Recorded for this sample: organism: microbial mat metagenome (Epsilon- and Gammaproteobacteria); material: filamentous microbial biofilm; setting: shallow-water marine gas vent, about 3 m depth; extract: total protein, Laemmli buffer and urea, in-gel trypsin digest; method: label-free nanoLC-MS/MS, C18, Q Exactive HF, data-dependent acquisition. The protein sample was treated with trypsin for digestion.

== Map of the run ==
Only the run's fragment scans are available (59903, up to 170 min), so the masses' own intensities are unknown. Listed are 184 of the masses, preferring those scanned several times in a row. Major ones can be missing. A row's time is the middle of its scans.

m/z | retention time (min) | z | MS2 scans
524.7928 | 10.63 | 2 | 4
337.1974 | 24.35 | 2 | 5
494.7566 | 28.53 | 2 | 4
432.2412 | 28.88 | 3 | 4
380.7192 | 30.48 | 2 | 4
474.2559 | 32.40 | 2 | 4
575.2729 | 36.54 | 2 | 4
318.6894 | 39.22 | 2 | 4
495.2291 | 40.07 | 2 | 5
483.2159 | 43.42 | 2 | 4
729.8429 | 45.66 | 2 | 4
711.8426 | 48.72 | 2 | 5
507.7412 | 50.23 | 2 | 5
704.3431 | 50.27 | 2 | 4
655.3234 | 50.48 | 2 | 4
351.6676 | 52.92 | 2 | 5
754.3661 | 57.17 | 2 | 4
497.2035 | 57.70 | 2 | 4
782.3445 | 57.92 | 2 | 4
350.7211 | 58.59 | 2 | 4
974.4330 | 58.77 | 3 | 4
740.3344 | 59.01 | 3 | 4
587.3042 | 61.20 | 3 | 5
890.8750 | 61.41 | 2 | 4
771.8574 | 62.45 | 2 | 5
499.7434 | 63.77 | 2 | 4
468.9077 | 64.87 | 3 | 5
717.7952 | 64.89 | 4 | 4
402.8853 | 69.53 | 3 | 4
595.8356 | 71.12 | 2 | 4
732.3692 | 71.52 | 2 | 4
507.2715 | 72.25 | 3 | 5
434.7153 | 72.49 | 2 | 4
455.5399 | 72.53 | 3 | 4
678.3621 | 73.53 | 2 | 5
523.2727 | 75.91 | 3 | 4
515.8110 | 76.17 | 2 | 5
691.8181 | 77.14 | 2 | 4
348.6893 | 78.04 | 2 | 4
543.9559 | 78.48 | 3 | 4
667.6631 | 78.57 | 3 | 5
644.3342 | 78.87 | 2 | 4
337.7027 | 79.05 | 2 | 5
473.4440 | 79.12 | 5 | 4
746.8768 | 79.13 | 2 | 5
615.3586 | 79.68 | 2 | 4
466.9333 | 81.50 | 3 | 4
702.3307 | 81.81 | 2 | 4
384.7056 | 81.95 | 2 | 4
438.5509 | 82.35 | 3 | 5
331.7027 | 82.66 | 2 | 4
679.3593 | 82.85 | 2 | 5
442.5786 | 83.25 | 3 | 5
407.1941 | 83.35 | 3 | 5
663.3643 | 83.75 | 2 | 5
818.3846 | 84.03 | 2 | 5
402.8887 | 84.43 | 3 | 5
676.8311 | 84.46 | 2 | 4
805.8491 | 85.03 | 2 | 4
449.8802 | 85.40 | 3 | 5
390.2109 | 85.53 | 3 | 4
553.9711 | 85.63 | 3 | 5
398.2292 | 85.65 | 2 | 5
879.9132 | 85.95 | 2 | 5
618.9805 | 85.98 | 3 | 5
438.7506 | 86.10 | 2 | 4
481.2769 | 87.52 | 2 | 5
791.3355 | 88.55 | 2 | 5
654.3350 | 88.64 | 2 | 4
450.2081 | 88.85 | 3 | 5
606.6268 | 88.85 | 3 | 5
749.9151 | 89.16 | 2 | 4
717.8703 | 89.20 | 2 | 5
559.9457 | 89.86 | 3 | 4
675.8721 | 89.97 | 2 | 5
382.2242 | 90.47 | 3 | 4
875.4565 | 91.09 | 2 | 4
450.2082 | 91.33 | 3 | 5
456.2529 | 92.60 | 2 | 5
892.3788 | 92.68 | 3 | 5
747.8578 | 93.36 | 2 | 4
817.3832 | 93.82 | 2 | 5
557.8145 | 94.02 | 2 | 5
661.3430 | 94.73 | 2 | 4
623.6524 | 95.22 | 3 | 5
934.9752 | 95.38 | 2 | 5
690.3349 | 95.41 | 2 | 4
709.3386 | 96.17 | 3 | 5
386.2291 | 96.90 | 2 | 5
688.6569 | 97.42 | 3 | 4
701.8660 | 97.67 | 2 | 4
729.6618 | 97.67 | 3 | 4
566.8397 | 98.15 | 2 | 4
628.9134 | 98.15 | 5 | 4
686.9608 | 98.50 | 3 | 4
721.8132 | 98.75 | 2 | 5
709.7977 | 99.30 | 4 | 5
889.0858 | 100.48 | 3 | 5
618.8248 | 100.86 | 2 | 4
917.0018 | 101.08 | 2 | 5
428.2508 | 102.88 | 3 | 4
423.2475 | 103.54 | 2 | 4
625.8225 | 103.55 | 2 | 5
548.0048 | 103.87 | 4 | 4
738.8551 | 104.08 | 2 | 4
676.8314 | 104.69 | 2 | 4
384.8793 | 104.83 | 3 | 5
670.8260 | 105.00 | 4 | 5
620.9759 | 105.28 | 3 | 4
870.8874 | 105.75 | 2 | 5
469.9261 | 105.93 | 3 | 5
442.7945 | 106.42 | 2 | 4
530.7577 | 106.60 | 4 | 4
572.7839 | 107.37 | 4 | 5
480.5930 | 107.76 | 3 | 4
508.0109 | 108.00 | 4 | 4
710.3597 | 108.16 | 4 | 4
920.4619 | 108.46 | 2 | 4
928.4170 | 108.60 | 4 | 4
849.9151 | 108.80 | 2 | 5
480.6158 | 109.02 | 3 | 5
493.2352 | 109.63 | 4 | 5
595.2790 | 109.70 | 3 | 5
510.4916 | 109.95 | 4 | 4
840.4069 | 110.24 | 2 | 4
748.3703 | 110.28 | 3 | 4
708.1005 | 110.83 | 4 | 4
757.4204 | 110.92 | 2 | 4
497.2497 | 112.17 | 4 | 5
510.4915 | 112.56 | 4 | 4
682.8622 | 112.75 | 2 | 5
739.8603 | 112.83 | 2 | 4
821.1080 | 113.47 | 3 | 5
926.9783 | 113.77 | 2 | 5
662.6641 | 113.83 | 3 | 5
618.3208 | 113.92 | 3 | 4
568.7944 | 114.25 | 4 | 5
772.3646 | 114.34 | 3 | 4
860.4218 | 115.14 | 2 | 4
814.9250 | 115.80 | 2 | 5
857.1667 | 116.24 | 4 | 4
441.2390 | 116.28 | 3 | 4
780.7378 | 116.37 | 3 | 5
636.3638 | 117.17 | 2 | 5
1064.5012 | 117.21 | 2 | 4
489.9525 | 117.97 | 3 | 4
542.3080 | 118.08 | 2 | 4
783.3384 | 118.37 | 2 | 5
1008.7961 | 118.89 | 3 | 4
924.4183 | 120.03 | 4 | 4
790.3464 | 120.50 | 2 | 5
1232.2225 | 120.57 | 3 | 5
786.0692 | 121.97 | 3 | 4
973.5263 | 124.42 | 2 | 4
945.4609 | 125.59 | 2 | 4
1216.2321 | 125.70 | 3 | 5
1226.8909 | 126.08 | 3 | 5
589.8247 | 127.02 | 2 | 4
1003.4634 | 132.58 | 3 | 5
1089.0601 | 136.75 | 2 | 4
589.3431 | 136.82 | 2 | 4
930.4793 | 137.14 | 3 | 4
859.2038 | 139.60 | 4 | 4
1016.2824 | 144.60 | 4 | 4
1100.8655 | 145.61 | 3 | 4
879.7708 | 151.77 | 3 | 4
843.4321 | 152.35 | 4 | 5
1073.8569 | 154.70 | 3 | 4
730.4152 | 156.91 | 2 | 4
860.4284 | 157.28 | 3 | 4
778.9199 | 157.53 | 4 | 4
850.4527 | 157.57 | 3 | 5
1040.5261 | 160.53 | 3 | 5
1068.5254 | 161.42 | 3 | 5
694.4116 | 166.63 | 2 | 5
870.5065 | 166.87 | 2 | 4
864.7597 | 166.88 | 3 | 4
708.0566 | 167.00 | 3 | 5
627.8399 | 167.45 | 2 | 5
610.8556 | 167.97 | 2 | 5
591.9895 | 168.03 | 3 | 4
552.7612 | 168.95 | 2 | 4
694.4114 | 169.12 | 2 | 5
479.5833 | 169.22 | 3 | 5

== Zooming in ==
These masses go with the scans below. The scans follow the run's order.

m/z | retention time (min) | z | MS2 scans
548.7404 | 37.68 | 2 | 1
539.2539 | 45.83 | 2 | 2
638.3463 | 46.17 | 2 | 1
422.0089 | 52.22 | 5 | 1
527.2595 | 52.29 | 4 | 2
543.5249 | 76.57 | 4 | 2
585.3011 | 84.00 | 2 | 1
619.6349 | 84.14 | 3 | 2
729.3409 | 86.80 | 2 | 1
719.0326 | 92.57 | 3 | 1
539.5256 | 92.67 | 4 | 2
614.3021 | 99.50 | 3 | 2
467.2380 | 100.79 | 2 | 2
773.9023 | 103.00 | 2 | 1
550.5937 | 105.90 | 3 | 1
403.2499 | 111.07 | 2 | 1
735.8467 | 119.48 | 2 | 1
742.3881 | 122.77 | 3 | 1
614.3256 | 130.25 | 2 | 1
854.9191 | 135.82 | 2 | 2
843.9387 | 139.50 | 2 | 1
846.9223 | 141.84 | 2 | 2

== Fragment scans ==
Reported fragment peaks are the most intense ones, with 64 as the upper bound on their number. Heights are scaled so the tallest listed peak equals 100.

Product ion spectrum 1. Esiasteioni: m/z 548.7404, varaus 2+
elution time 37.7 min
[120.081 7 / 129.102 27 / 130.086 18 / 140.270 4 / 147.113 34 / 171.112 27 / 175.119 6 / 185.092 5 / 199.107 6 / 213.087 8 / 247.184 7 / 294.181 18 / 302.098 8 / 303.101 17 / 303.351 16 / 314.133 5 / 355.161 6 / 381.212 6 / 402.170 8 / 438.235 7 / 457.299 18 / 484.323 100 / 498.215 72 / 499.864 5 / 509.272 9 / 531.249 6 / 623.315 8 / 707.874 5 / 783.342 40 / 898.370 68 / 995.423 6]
Proposed peptide: TPDC[Carbamidomethyl]NAGSFK
Probability correct: 99%
Peak labels: 120.081 (imm(F)); 129.102 (y1-18); 130.086 (y1-17); 147.113 (y1); 171.112 (a2); 185.092 (int. PD-28); 199.107 (b2); 213.087 (int. PD); 294.181 (y2); 314.133 (b3); 381.212 (y3); 438.235 (y4); 498.215 (y9^2+); 509.272 (y5); 623.315 (y6); 783.342 (y7); 898.370 (y8); 995.423 (y9)

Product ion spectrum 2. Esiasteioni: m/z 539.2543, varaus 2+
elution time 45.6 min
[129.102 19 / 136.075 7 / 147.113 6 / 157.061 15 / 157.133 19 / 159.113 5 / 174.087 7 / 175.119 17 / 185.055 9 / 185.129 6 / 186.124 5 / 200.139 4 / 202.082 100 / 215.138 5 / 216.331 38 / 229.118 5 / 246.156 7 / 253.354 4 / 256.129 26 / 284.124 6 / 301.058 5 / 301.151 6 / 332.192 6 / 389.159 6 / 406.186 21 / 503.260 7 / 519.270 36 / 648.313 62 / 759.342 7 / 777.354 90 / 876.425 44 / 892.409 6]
Proposed peptide: SNVEELC[Carbamidomethyl]AR
Probability correct: 99%
Peak labels: 174.087 (a2); 175.119 (y1); 185.055 (b2-17); 202.082 (b2); 229.118 (int. VE); 246.156 (y2); 284.124 (b3-17); 301.151 (b3); 389.159 (y3-17); 406.186 (y3); 519.270 (y4); 648.313 (y5); 759.342 (y6-18); 777.354 (y6); 876.425 (y7)

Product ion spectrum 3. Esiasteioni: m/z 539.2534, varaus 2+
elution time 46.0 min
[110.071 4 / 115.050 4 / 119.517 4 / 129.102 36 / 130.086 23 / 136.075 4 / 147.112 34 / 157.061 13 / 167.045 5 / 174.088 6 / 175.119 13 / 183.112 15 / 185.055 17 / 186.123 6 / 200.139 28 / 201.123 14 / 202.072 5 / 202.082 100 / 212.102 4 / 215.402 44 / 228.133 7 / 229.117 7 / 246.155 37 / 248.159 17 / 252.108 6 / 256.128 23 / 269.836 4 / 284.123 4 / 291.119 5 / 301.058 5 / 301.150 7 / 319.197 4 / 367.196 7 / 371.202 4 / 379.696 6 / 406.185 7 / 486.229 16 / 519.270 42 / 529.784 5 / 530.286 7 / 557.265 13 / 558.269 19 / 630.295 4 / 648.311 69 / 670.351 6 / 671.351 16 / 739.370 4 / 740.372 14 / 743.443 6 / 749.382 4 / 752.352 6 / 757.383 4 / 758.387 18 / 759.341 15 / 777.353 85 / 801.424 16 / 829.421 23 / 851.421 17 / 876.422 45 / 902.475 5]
Same precursor as scan 2 and at about the same time. Shared peaks include that scan's b3, y1, y2, y3, y4, y5, y6 and y7.
Proposed peptide: SNVEELC[Carbamidomethyl]AR
Probability correct: 99%
Peak labels: 174.088 (a2); 175.119 (y1); 185.055 (b2-17); 201.123 (int. VE-28); 202.082 (b2); 229.117 (int. VE); 246.155 (y2); 284.123 (b3-17); 301.150 (b3); 406.185 (y3); 519.270 (y4); 630.295 (y5-18); 648.311 (y5); 759.341 (y6-18); 777.353 (y6); 876.422 (y7)

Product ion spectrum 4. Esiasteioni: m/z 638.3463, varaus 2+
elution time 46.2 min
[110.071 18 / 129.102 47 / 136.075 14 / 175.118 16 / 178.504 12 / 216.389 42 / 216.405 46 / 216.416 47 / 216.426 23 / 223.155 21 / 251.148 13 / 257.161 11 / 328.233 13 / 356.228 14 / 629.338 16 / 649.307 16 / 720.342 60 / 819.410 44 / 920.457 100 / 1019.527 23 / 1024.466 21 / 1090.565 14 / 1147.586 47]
Proposed peptide: KGAVTVATNMAGR
Probability correct: 99%
Peak labels: 175.118 (y1); 257.161 (b3); 328.233 (a4); 356.228 (b4); 629.338 (precursor-18^2+); 649.307 (y6); 720.342 (y7); 819.410 (y8); 920.457 (y9); 1019.527 (y10); 1090.565 (y11); 1147.586 (y12)

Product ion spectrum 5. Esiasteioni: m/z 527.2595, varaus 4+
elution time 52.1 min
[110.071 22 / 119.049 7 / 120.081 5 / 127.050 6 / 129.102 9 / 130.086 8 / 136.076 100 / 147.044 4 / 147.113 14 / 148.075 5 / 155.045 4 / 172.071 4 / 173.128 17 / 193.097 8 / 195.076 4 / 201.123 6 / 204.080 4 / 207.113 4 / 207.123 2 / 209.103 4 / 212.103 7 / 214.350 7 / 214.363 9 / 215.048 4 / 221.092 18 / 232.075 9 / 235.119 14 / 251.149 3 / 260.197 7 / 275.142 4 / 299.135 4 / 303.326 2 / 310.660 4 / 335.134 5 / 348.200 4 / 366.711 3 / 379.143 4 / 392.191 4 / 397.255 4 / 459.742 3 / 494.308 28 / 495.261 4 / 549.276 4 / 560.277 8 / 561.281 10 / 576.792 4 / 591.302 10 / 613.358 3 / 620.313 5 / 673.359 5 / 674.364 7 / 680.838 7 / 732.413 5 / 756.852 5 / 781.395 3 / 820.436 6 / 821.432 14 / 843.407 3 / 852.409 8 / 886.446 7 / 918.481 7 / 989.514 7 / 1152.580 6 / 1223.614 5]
Proposed peptide: YGNPNSLHAYAGETHPHIK
Probability correct: 99%
Peak labels: 110.071 (imm(H)); 129.102 (y1-18); 130.086 (y1-17); 136.076 (imm(Y)); 147.113 (y1); 172.071 (int. GN); 173.128 (int. SL-28); 193.097 (a2); 201.123 (int. SL); 207.123 (int. HP-28); 209.103 (int. HA); 212.103 (int. NP); 221.092 (b2); 235.119 (int. HP); 251.149 (int. LH); 260.197 (y2); 299.135 (int. PNS); 335.134 (b3); 348.200 (int. PHI); 366.711 (y6^2+); 397.255 (y3); 459.742 (y8^2+); 494.308 (y4); 495.261 (y9^2+); 549.276 (int. PNSLH); 576.792 (y10^2+); 591.302 (y16^3+); 620.313 (int. PNSLHA); 680.838 (y12^2+); 732.413 (y6); 886.446 (y16^2+); 918.481 (y8); 989.514 (y9); 1152.580 (y10); 1223.614 (y11)

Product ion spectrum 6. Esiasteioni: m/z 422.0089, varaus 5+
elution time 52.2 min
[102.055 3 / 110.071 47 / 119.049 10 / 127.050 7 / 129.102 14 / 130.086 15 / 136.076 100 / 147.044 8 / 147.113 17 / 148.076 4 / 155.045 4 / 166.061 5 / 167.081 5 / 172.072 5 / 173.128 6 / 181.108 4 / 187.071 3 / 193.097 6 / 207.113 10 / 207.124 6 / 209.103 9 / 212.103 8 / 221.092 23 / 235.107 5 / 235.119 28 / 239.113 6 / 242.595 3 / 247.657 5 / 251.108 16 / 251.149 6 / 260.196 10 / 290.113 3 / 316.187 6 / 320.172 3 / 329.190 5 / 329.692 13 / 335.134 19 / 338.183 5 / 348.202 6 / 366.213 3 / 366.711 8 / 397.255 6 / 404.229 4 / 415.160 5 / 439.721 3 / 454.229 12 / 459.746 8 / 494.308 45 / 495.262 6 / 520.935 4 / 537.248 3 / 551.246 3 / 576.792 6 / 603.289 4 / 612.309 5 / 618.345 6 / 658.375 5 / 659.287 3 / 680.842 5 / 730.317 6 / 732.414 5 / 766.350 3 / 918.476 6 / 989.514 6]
Same neutral mass as scan 5, in a different charge state and at about the same time. The peaks in common include scan 5's y6, y6^2+, y8, y8^2+, y9, y9^2+, y10^2+ and y12^2+.
Proposed peptide: YGNPNSLHAYAGETHPHIK
Probability correct: 99%
Peak labels: 102.055 (imm(E)); 110.071 (imm(H)); 129.102 (y1-18); 130.086 (y1-17); 136.076 (imm(Y)); 147.113 (y1); 172.072 (int. GN); 181.108 (int. HA-28); 187.071 (int. GE); 193.097 (a2); 207.113 (int. AY-28); 207.124 (int. HP-28); 209.103 (int. HA); 212.103 (int. NP); 221.092 (b2); 235.107 (int. AY); 235.119 (int. HP); 239.113 (int. TH); 247.657 (y4^2+); 251.149 (int. LH); 260.196 (y2); 316.187 (y5^2+); 320.172 (int. SLH-18); 335.134 (b3); 338.183 (int. SLH); 348.202 (int. PHI); 366.711 (y6^2+); 397.255 (y3); 415.160 (b4-17); 454.229 (y12^3+); 459.746 (y8^2+); 494.308 (y4); 495.262 (y9^2+); 520.935 (y14^3+); 576.792 (y10^2+); 612.309 (y11^2+); 680.842 (y12^2+); 732.414 (y6); 918.476 (y8); 989.514 (y9)

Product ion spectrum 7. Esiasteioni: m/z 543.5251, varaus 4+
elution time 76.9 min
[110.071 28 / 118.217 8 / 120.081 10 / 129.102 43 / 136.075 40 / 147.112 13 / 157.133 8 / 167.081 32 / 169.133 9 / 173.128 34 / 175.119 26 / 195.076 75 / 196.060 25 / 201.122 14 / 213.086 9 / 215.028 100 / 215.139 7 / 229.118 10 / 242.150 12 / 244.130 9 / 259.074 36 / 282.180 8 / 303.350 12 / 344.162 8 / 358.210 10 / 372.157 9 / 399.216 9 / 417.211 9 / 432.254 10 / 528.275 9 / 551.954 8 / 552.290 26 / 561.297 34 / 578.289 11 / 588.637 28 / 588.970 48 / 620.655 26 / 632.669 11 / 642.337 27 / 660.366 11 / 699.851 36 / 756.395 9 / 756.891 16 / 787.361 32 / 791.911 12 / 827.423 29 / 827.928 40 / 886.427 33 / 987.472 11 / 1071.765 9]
Proposed peptide: EM[Oxidation]LQAAIDKTQEHVEGTVR
Probability correct: 99%
Peak labels: 110.071 (imm(H)); 175.119 (y1); 213.086 (b2-64); 259.074 (b2-18); 358.210 (y3-17); 372.157 (b3-18); 399.216 (y7^2+); 432.254 (y4); 528.275 (y14^3+); 551.954 (y15^3+); 561.297 (y5); 578.289 (y10^2+); 642.337 (y11^2+); 660.366 (y6); 699.851 (y12^2+); 756.395 (y13^2+); 791.911 (y14^2+); 827.423 (y15^2+); 827.928 (y15^2+ 13C)

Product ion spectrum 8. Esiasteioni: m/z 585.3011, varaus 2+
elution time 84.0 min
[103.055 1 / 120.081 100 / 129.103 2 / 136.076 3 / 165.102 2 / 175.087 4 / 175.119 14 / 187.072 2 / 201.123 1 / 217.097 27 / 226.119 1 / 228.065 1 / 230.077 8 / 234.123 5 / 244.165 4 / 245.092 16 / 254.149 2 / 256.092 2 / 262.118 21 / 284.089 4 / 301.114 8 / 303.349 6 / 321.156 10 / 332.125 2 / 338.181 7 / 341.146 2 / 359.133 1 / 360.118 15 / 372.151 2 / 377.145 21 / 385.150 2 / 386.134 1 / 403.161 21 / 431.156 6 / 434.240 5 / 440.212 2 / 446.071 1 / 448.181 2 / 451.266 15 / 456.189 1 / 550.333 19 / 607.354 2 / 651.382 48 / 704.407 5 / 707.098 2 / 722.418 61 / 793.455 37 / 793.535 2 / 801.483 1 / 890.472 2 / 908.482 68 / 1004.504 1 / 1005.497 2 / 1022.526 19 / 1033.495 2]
Proposed peptide: FNDAATVLYR
Probability correct: 99%
Peak labels: 120.081 (imm(F)); 136.076 (imm(Y)); 175.119 (y1); 187.072 (int. DA); 201.123 (int. TV); 230.077 (int. ND); 234.123 (a2); 245.092 (b2-17); 262.118 (b2); 301.114 (int. NDA); 321.156 (y2-17); 338.181 (y2); 359.133 (b3-18); 360.118 (b3-17); 372.151 (int. NDAA); 377.145 (b3); 431.156 (b4-17); 434.240 (y3-17); 448.181 (b4); 451.266 (y3); 550.333 (y4); 651.382 (y5); 704.407 (y6-18); 722.418 (y6); 793.455 (y7); 890.472 (y8-18); 908.482 (y8); 1005.497 (y9-17); 1022.526 (y9)

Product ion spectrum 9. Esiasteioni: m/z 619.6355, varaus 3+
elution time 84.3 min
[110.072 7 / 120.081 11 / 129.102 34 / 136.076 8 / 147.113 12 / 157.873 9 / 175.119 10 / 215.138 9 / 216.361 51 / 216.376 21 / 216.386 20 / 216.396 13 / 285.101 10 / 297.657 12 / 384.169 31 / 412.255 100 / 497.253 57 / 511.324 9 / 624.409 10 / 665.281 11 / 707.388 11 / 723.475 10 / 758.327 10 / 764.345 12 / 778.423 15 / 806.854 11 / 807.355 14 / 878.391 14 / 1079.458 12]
Proposed peptide: M[Oxidation]HVIPLANSNVEEMEK
Probability correct: 99%
Peak labels: 110.072 (imm(H)); 129.102 (y1-18); 147.113 (y1); 285.101 (b2); 297.657 (b5^2+); 384.169 (b3); 497.253 (b4); 665.281 (y5); 707.388 (b6); 764.345 (y6); 778.423 (b7); 878.391 (y7); 1079.458 (y9)

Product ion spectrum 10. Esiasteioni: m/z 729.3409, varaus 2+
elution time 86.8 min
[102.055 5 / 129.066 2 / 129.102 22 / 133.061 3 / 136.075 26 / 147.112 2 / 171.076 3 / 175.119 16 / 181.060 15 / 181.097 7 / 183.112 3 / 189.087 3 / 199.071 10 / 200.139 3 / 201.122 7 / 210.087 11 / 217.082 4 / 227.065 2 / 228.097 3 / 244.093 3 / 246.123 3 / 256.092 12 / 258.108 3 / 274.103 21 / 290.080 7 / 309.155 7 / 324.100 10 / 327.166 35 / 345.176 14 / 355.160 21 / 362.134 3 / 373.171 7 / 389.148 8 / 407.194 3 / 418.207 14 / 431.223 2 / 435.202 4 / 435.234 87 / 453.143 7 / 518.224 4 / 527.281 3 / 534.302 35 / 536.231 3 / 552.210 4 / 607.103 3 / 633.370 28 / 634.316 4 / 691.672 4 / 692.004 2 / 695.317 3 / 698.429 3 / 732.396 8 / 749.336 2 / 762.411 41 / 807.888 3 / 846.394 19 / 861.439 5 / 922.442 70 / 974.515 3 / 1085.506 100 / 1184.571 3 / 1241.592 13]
Proposed peptide: ESGVYC[Carbamidomethyl]EVVPYR
Probability correct: 99%
Peak labels: 102.055 (a1); 136.075 (imm(Y)); 175.119 (y1); 189.087 (a2); 199.071 (b2-18); 217.082 (b2); 256.092 (b3-18); 274.103 (b3); 290.080 (int. C[Carbamidomethyl]E); 324.100 (int. YC[Carbamidomethyl]); 345.176 (a4); 355.160 (b4-18); 373.171 (b4); 389.148 (int. C[Carbamidomethyl]EV); 407.194 (int. SGVY); 418.207 (y3-17); 435.234 (y3); 453.143 (int. YC[Carbamidomethyl]E); 518.224 (b5-18); 534.302 (y4); 536.231 (b5); 552.210 (int. VYC[Carbamidomethyl]E); 633.370 (y5); 762.411 (y6); 922.442 (y7); 1085.506 (y8); 1184.571 (y9); 1241.592 (y10)

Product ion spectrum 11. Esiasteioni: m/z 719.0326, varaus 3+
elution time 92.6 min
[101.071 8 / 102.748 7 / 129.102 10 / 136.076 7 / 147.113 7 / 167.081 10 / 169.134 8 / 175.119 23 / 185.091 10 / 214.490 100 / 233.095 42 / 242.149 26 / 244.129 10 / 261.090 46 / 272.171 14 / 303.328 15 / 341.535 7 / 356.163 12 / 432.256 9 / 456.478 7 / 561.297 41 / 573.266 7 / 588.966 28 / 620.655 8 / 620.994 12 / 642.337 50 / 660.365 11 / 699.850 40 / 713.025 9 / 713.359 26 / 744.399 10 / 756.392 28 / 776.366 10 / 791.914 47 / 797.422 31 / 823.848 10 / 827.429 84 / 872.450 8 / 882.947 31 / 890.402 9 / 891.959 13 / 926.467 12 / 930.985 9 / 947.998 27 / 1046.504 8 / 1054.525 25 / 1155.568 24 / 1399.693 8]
Against scan 7, the neutral mass is about 16.00 Da lighter. Recurring here: scan 7's y4, y5, y6, y11^2+, y12^2+, y13^2+, y14^2+ and y15^2+.
Proposed peptide: EMLQAAIDKTQEHVEGTVR
Probability correct: 99%
Peak labels: 101.071 (imm(Q)); 175.119 (y1); 233.095 (a2); 242.149 (int. LQ); 244.129 (int. DK); 261.090 (b2); 356.163 (b3-18); 432.256 (y4); 561.297 (y5); 573.266 (b5); 642.337 (y11^2+); 660.365 (y6); 699.850 (y12^2+); 713.025 (precursor-18^3+); 713.359 (precursor-17^3+); 756.392 (y13^2+); 791.914 (y14^2+); 797.422 (y7); 827.429 (y15^2+); 882.947 (y16-17^2+); 926.467 (y8); 947.998 (y17^2+); 1054.525 (y9); 1155.568 (y10)

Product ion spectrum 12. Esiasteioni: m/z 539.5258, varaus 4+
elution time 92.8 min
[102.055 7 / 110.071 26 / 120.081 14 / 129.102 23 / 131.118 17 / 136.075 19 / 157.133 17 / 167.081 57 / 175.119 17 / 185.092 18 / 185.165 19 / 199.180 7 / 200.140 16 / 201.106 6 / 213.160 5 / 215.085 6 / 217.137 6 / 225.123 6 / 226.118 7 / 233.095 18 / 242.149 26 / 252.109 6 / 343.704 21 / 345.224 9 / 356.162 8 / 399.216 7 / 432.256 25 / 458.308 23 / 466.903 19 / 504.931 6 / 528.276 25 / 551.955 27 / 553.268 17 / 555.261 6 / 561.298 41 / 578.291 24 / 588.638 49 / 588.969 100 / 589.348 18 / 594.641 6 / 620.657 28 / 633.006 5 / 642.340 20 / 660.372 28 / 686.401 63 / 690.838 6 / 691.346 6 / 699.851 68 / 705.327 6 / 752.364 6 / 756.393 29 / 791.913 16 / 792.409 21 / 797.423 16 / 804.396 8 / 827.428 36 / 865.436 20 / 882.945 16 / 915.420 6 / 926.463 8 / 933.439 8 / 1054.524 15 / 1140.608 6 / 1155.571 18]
Same neutral mass as scan 11, at another charge and at about the same time. Recurring here: scan 11's y8, y9, y10, y11^2+, y12^2+, y13^2+, y14^2+ and y15^2+.
Proposed peptide: EMLQAAIDKTQEHVEGTVR
Probability correct: 99%
Peak labels: 102.055 (a1); 110.071 (imm(H)); 175.119 (y1); 233.095 (a2); 242.149 (int. LQ); 356.162 (b3-18); 399.216 (y7^2+); 432.256 (y4); 466.903 (y12^3+); 528.276 (y14^3+); 551.955 (y15^3+); 555.261 (b5-18); 561.298 (y5); 578.291 (y10^2+); 594.641 (y16^3+); 642.340 (y11^2+); 660.372 (y6); 690.838 (y12-18^2+); 691.346 (y12-18^2+ 13C); 699.851 (y12^2+); 756.393 (y13^2+); 791.913 (y14^2+); 792.409 (y14^2+ 13C); 797.423 (y7); 827.428 (y15^2+); 882.945 (y16-17^2+); 926.463 (y8); 1054.524 (y9); 1155.571 (y10)

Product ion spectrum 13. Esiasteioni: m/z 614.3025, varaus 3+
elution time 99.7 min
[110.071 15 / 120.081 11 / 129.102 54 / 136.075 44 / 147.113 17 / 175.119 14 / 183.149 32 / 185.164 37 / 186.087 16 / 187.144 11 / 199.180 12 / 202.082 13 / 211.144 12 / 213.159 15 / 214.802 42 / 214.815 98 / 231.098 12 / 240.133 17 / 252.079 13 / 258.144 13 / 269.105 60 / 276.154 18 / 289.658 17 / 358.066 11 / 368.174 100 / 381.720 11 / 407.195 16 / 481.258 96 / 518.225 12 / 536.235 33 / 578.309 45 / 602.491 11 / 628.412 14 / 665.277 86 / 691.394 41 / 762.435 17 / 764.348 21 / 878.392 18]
Relative to scan 9, this peptide measures about 16.00 Da lighter. The peaks in common include that scan's y1, y5, y6 and y7. Shifted by that mass, divided by the ion's charge: that scan's b2 to 269.105, b3 to 368.174, b4 to 481.258, b5^2+ to 289.658, b6 to 691.394.
Proposed peptide: MHVIPLANSNVEEMEK
Probability correct: 99%
Peak labels: 110.071 (imm(H)); 129.102 (y1-18); 147.113 (y1); 183.149 (int. IP-28); 185.164 (int. VI-28); 186.087 (int. AN); 202.082 (int. NS); 211.144 (int. IP); 213.159 (int. VI); 258.144 (y2-18); 269.105 (b2); 276.154 (y2); 289.658 (b5^2+); 368.174 (b3); 381.720 (b7^2+); 407.195 (y3); 481.258 (b4); 518.225 (y4-18); 536.235 (y4); 578.309 (b5); 665.277 (y5); 691.394 (b6); 762.435 (b7); 764.348 (y6); 878.392 (y7)

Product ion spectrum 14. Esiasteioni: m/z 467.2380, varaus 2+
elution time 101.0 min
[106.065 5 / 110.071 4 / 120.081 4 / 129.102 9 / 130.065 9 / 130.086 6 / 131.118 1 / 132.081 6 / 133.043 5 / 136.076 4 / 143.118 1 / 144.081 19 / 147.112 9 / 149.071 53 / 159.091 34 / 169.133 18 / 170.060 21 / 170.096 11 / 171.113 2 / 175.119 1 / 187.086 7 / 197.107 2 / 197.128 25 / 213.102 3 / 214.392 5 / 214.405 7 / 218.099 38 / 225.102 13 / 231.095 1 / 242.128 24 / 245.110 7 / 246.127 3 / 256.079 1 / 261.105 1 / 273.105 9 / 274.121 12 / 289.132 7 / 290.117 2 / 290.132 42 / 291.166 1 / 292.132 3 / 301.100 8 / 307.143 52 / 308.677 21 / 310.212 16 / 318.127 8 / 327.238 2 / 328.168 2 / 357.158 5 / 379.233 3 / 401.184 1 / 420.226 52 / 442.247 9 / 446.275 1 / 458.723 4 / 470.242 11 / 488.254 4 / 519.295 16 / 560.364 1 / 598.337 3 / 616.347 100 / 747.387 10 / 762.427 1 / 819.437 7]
Proposed peptide: WMPVLC[Carbamidomethyl]K
Probability correct: 99%
Peak labels: 129.102 (y1-18); 130.086 (y1-17); 133.043 (imm(C(cam))); 147.112 (y1); 159.091 (imm(W)); 169.133 (int. PV-28); 197.128 (int. PV); 246.127 (int. LC[Carbamidomethyl]-28); 274.121 (int. LC[Carbamidomethyl]); 289.132 (y2-18); 290.117 (y2-17); 290.132 (a2); 307.143 (y2); 308.677 (y5^2+); 310.212 (int. PVL); 318.127 (b2); 328.168 (int. MPV); 420.226 (y3); 458.723 (precursor-17^2+); 470.242 (int. PVLC[Carbamidomethyl]); 519.295 (y4); 616.347 (y5); 747.387 (y6)

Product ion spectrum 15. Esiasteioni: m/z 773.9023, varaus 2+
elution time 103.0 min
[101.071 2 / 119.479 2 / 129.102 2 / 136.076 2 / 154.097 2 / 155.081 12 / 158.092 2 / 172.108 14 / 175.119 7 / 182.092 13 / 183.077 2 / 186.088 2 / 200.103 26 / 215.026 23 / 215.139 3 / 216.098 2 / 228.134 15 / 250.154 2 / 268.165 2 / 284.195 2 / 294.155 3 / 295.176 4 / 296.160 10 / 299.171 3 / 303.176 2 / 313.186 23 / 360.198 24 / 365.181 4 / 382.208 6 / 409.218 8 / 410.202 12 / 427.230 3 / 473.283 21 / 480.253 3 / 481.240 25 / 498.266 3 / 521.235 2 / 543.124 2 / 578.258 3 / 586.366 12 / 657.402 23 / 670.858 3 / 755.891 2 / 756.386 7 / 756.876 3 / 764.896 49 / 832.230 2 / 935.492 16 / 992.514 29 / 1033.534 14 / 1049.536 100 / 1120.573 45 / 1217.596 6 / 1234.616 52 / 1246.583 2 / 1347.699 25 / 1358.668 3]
Proposed peptide: QALNAGGYDAIIGGAR
Probability correct: 99%
Peak labels: 101.071 (a1); 136.076 (imm(Y)); 158.092 (y1-17); 172.108 (a2); 175.119 (y1); 182.092 (b2-18); 183.077 (b2-17); 186.088 (int. NA); 200.103 (b2); 228.134 (int. LN); 284.195 (int. IIG); 295.176 (b3-18); 296.160 (b3-17); 299.171 (int. ALN); 303.176 (y3); 313.186 (b3); 360.198 (y4); 409.218 (b4-18); 410.202 (b4-17); 427.230 (b4); 473.283 (y5); 480.253 (b5-18); 481.240 (b5-17); 498.266 (b5); 586.366 (y6); 657.402 (y7); 764.896 (precursor-18^2+); 935.492 (y9); 992.514 (y10); 1049.536 (y11); 1120.573 (y12); 1217.596 (y13-17); 1234.616 (y13); 1347.699 (y14)

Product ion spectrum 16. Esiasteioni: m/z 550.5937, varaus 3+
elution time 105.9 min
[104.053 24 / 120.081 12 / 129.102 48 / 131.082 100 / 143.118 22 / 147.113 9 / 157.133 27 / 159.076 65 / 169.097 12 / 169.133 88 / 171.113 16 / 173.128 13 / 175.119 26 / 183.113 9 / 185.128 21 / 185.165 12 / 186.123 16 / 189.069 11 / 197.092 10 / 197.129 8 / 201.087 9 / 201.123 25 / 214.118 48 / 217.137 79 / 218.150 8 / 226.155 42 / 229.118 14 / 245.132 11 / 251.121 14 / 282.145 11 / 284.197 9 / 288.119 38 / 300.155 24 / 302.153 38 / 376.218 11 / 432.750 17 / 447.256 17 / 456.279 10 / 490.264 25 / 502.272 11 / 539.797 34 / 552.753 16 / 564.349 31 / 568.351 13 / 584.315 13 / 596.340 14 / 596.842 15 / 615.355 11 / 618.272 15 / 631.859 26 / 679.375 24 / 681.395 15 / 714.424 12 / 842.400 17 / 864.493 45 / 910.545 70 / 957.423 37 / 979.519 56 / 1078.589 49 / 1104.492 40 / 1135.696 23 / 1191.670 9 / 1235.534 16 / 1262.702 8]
Proposed peptide: IMGLMFDEEHAASAK
Probability correct: 99%
Peak labels: 104.053 (imm(M)); 120.081 (imm(F)); 129.102 (y1-18); 147.113 (y1); 201.123 (y2-17); 217.137 (a2); 218.150 (y2); 245.132 (b2); 302.153 (b3); 376.218 (y4); 447.256 (y5); 552.753 (y10^2+); 584.315 (y6); 618.272 (y11^2+); 842.400 (y8); 957.423 (y9); 1104.492 (y10); 1235.534 (y11)

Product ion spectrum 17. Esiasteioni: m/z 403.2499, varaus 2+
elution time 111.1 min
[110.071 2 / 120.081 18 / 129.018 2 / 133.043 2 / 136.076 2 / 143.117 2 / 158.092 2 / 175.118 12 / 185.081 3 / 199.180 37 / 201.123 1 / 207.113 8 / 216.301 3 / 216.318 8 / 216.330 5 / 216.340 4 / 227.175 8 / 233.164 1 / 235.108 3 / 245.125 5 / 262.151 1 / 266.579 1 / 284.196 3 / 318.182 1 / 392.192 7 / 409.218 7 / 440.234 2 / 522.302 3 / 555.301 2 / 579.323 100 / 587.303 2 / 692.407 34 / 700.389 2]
Proposed peptide: ILGIFSR
Probability correct: 98%
Peak labels: 120.081 (imm(F)); 158.092 (y1-17); 175.118 (y1); 199.180 (a2); 207.113 (int. FS-28); 227.175 (b2); 235.108 (int. FS); 245.125 (y2-17); 262.151 (y2); 284.196 (b3); 318.182 (int. GIF); 392.192 (y3-17); 409.218 (y3); 522.302 (y4); 579.323 (y5); 692.407 (y6)

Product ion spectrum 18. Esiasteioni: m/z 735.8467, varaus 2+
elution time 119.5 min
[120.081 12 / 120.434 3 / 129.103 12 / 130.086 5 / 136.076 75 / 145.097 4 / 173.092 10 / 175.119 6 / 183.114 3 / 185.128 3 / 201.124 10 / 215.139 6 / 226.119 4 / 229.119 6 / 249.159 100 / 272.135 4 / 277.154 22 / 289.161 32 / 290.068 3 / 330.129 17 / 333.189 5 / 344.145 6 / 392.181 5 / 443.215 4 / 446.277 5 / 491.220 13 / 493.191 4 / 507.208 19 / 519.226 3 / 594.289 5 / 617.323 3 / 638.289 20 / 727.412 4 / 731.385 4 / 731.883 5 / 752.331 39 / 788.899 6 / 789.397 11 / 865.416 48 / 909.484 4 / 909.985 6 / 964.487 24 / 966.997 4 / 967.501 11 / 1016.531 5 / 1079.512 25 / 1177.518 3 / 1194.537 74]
Proposed peptide: YIDDVLNFSDNR
Probability correct: 99%
Peak labels: 120.081 (imm(F)); 136.076 (imm(Y)); 175.119 (y1); 201.124 (int. ID-28); 229.119 (int. ID); 249.159 (a2); 272.135 (y2-17); 277.154 (b2); 289.161 (y2); 330.129 (int. DDV); 344.145 (int. IDD); 392.181 (b3); 443.215 (int. IDDV); 491.220 (y4); 507.208 (b4); 638.289 (y5); 752.331 (y6); 865.416 (y7); 964.487 (y8); 1079.512 (y9); 1177.518 (y10-17); 1194.537 (y10)

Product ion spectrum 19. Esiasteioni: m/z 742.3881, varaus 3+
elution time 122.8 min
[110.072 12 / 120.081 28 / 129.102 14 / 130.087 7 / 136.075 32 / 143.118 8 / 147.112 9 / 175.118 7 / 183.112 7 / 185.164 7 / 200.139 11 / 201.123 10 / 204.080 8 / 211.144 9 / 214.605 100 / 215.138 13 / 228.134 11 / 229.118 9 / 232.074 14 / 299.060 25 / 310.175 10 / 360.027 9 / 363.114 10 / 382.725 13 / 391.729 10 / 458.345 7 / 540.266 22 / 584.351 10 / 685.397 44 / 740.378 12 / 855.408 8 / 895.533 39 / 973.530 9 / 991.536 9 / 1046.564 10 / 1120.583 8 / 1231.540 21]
Proposed peptide: RVTLNTPLVSAAM[Oxidation]DTVTEYK
Probability correct: 99%
Peak labels: 120.081 (b2-17^2+); 129.102 (y1-18); 130.087 (y1-17); 136.075 (imm(Y)); 147.112 (y1); 183.112 (int. VT-18); 200.139 (int. LN-28); 201.123 (int. VT); 211.144 (int. PL); 215.138 (int. TL); 228.134 (int. LN); 310.175 (y2); 382.725 (b7-18^2+); 391.729 (b7^2+); 540.266 (y4); 584.351 (b5); 685.397 (b6); 740.378 (y6); 855.408 (y7); 895.533 (b8); 1231.540 (y11)

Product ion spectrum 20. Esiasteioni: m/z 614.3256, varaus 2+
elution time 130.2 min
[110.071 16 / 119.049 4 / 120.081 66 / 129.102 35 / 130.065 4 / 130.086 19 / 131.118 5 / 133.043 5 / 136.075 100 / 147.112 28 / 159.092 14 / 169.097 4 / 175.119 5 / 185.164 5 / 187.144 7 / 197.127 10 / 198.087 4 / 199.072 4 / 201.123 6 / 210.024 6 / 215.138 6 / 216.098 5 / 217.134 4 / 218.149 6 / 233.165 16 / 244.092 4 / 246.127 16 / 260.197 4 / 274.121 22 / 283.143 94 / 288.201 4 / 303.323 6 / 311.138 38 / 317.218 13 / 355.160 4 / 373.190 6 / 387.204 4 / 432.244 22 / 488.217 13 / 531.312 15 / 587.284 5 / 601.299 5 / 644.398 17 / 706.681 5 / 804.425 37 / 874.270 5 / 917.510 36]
Proposed peptide: YFIC[Carbamidomethyl]IVDVAK
Probability correct: 99%
Peak labels: 120.081 (imm(F)); 129.102 (y1-18); 130.086 (y1-17); 133.043 (imm(C(cam))); 136.075 (imm(Y)); 147.112 (y1); 201.123 (y2-17); 218.149 (y2); 246.127 (int. IC[Carbamidomethyl]-28); 274.121 (int. IC[Carbamidomethyl]); 283.143 (a2); 311.138 (b2); 317.218 (y3); 373.190 (int. C[Carbamidomethyl]IV); 387.204 (int. IC[Carbamidomethyl]I); 432.244 (y4); 488.217 (int. C[Carbamidomethyl]IVD); 531.312 (y5); 644.398 (y6); 804.425 (y7); 917.510 (y8)

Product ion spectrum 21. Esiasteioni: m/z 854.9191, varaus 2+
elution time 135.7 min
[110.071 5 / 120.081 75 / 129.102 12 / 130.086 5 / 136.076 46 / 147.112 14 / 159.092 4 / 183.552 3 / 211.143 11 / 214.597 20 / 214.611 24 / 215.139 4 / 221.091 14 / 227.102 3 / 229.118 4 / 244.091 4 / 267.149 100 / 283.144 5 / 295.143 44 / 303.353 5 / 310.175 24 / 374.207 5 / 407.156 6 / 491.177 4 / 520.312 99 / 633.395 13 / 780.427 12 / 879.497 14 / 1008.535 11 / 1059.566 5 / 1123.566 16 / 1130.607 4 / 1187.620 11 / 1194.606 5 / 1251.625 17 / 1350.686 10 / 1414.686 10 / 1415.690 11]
Proposed peptide: FFYGADEVM[Oxidation]IPLYK
Probability correct: 99%
Peak labels: 120.081 (imm(F)); 129.102 (y1-18); 130.086 (y1-17); 136.076 (imm(Y)); 147.112 (y1); 211.143 (int. IP); 221.091 (int. YG); 229.118 (int. EV); 244.091 (int. GAD); 267.149 (a2); 295.143 (b2); 310.175 (y2); 374.207 (int. PLY); 407.156 (int. YGAD); 491.177 (int. DEVM[Oxidation]); 520.312 (y4); 633.395 (y5); 780.427 (y6); 879.497 (y7); 1008.535 (y8); 1059.566 (y9-64); 1123.566 (y9); 1130.607 (y10-64); 1187.620 (y11-64); 1194.606 (y10); 1251.625 (y11); 1350.686 (y12-64); 1414.686 (y12); 1415.690 (y12 13C)

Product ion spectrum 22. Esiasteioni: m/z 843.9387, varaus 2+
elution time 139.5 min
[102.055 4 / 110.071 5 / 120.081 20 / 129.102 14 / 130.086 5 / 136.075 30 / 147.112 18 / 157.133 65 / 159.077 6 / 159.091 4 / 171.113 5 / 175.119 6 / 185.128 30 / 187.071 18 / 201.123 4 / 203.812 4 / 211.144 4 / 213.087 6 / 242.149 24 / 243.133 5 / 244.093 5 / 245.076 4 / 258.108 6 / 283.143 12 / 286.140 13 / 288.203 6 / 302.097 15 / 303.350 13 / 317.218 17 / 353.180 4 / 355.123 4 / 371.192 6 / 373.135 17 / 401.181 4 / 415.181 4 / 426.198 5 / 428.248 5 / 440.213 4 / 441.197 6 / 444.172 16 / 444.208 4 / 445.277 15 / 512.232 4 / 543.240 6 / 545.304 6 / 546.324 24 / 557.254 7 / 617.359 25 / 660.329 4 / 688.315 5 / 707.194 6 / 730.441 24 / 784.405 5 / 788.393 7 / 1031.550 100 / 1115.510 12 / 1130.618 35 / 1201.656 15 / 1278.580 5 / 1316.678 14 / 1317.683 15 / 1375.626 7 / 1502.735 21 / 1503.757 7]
Proposed peptide: AIGEDAVWDLATQGLK
Probability correct: 99%
Peak labels: 102.055 (imm(E)); 129.102 (y1-18); 130.086 (y1-17); 147.112 (y1); 157.133 (a2); 159.077 (int. GE-28); 159.091 (imm(W)); 171.113 (int. IG); 185.128 (b2); 187.071 (int. GE); 242.149 (b3); 245.076 (int. ED); 286.140 (int. DAV); 302.097 (int. GED); 317.218 (y3); 353.180 (b4-18); 371.192 (b4); 373.135 (int. GEDA); 401.181 (int. VWD); 415.181 (int. IGED); 428.248 (y4-17); 445.277 (y4); 546.324 (y5); 557.254 (b6); 617.359 (y6); 730.441 (y7); 1031.550 (y9); 1130.618 (y10); 1201.656 (y11); 1316.678 (y12); 1317.683 (y12 13C); 1502.735 (y14)

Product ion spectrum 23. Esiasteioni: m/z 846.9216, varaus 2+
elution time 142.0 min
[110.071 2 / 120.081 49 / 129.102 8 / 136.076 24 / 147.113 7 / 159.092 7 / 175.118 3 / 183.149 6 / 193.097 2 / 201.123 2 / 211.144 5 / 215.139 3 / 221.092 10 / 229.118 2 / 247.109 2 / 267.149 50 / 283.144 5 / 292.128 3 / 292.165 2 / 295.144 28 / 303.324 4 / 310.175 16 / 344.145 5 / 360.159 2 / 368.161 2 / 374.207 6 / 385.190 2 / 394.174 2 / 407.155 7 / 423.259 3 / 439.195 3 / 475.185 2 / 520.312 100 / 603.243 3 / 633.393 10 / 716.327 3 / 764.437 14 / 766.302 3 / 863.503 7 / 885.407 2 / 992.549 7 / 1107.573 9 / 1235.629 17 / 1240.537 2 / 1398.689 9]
Compared with scan 21, the neutral mass is about 15.99 Da lighter. The peaks in common include that scan's b2, y1, y2, y4 and y5. Moved by the same mass: that scan's y6 to 764.437, y7 to 863.503, y8 to 992.549, y9 to 1107.573, y11 to 1235.629.
Proposed peptide: FFYGADEVMIPLYK
Probability correct: 99%
Peak labels: 120.081 (imm(F)); 129.102 (y1-18); 136.076 (imm(Y)); 147.113 (y1); 183.149 (int. IP-28); 193.097 (int. YG-28); 201.123 (int. EV-28); 211.144 (int. IP); 221.092 (int. YG); 229.118 (int. EV); 267.149 (a2); 292.128 (int. YGA); 292.165 (y2-18); 295.144 (b2); 310.175 (y2); 344.145 (int. DEV); 360.159 (int. EVM); 368.161 (int. FYG); 374.207 (int. PLY); 407.155 (int. YGAD); 423.259 (y3); 439.195 (int. FYGA); 475.185 (int. DEVM); 520.312 (y4); 633.393 (y5); 764.437 (y6); 863.503 (y7); 992.549 (y8); 1107.573 (y9); 1235.629 (y11); 1398.689 (y12)

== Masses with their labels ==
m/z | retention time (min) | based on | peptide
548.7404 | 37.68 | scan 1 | TPDC[Carbamidomethyl]NAGSFK
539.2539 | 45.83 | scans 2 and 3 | SNVEELC[Carbamidomethyl]AR
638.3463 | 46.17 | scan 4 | KGAVTVATNMAGR
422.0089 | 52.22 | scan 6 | YGNPNSLHAYAGETHPHIK
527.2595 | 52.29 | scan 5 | YGNPNSLHAYAGETHPHIK
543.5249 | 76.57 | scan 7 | EM[Oxidation]LQAAIDKTQEHVEGTVR
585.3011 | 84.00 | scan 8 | FNDAATVLYR
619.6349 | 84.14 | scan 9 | M[Oxidation]HVIPLANSNVEEMEK
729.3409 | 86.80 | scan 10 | ESGVYC[Carbamidomethyl]EVVPYR
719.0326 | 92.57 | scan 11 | EMLQAAIDKTQEHVEGTVR
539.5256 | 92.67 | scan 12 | EMLQAAIDKTQEHVEGTVR
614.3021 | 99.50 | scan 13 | MHVIPLANSNVEEMEK
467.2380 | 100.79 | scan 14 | WMPVLC[Carbamidomethyl]K
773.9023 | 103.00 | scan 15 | QALNAGGYDAIIGGAR
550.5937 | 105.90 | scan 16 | IMGLMFDEEHAASAK
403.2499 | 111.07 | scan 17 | ILGIFSR
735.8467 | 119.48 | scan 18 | YIDDVLNFSDNR
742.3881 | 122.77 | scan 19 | RVTLNTPLVSAAM[Oxidation]DTVTEYK
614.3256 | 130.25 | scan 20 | YFIC[Carbamidomethyl]IVDVAK
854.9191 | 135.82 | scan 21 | FFYGADEVM[Oxidation]IPLYK
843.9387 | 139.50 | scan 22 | AIGEDAVWDLATQGLK
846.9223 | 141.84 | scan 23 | FFYGADEVMIPLYK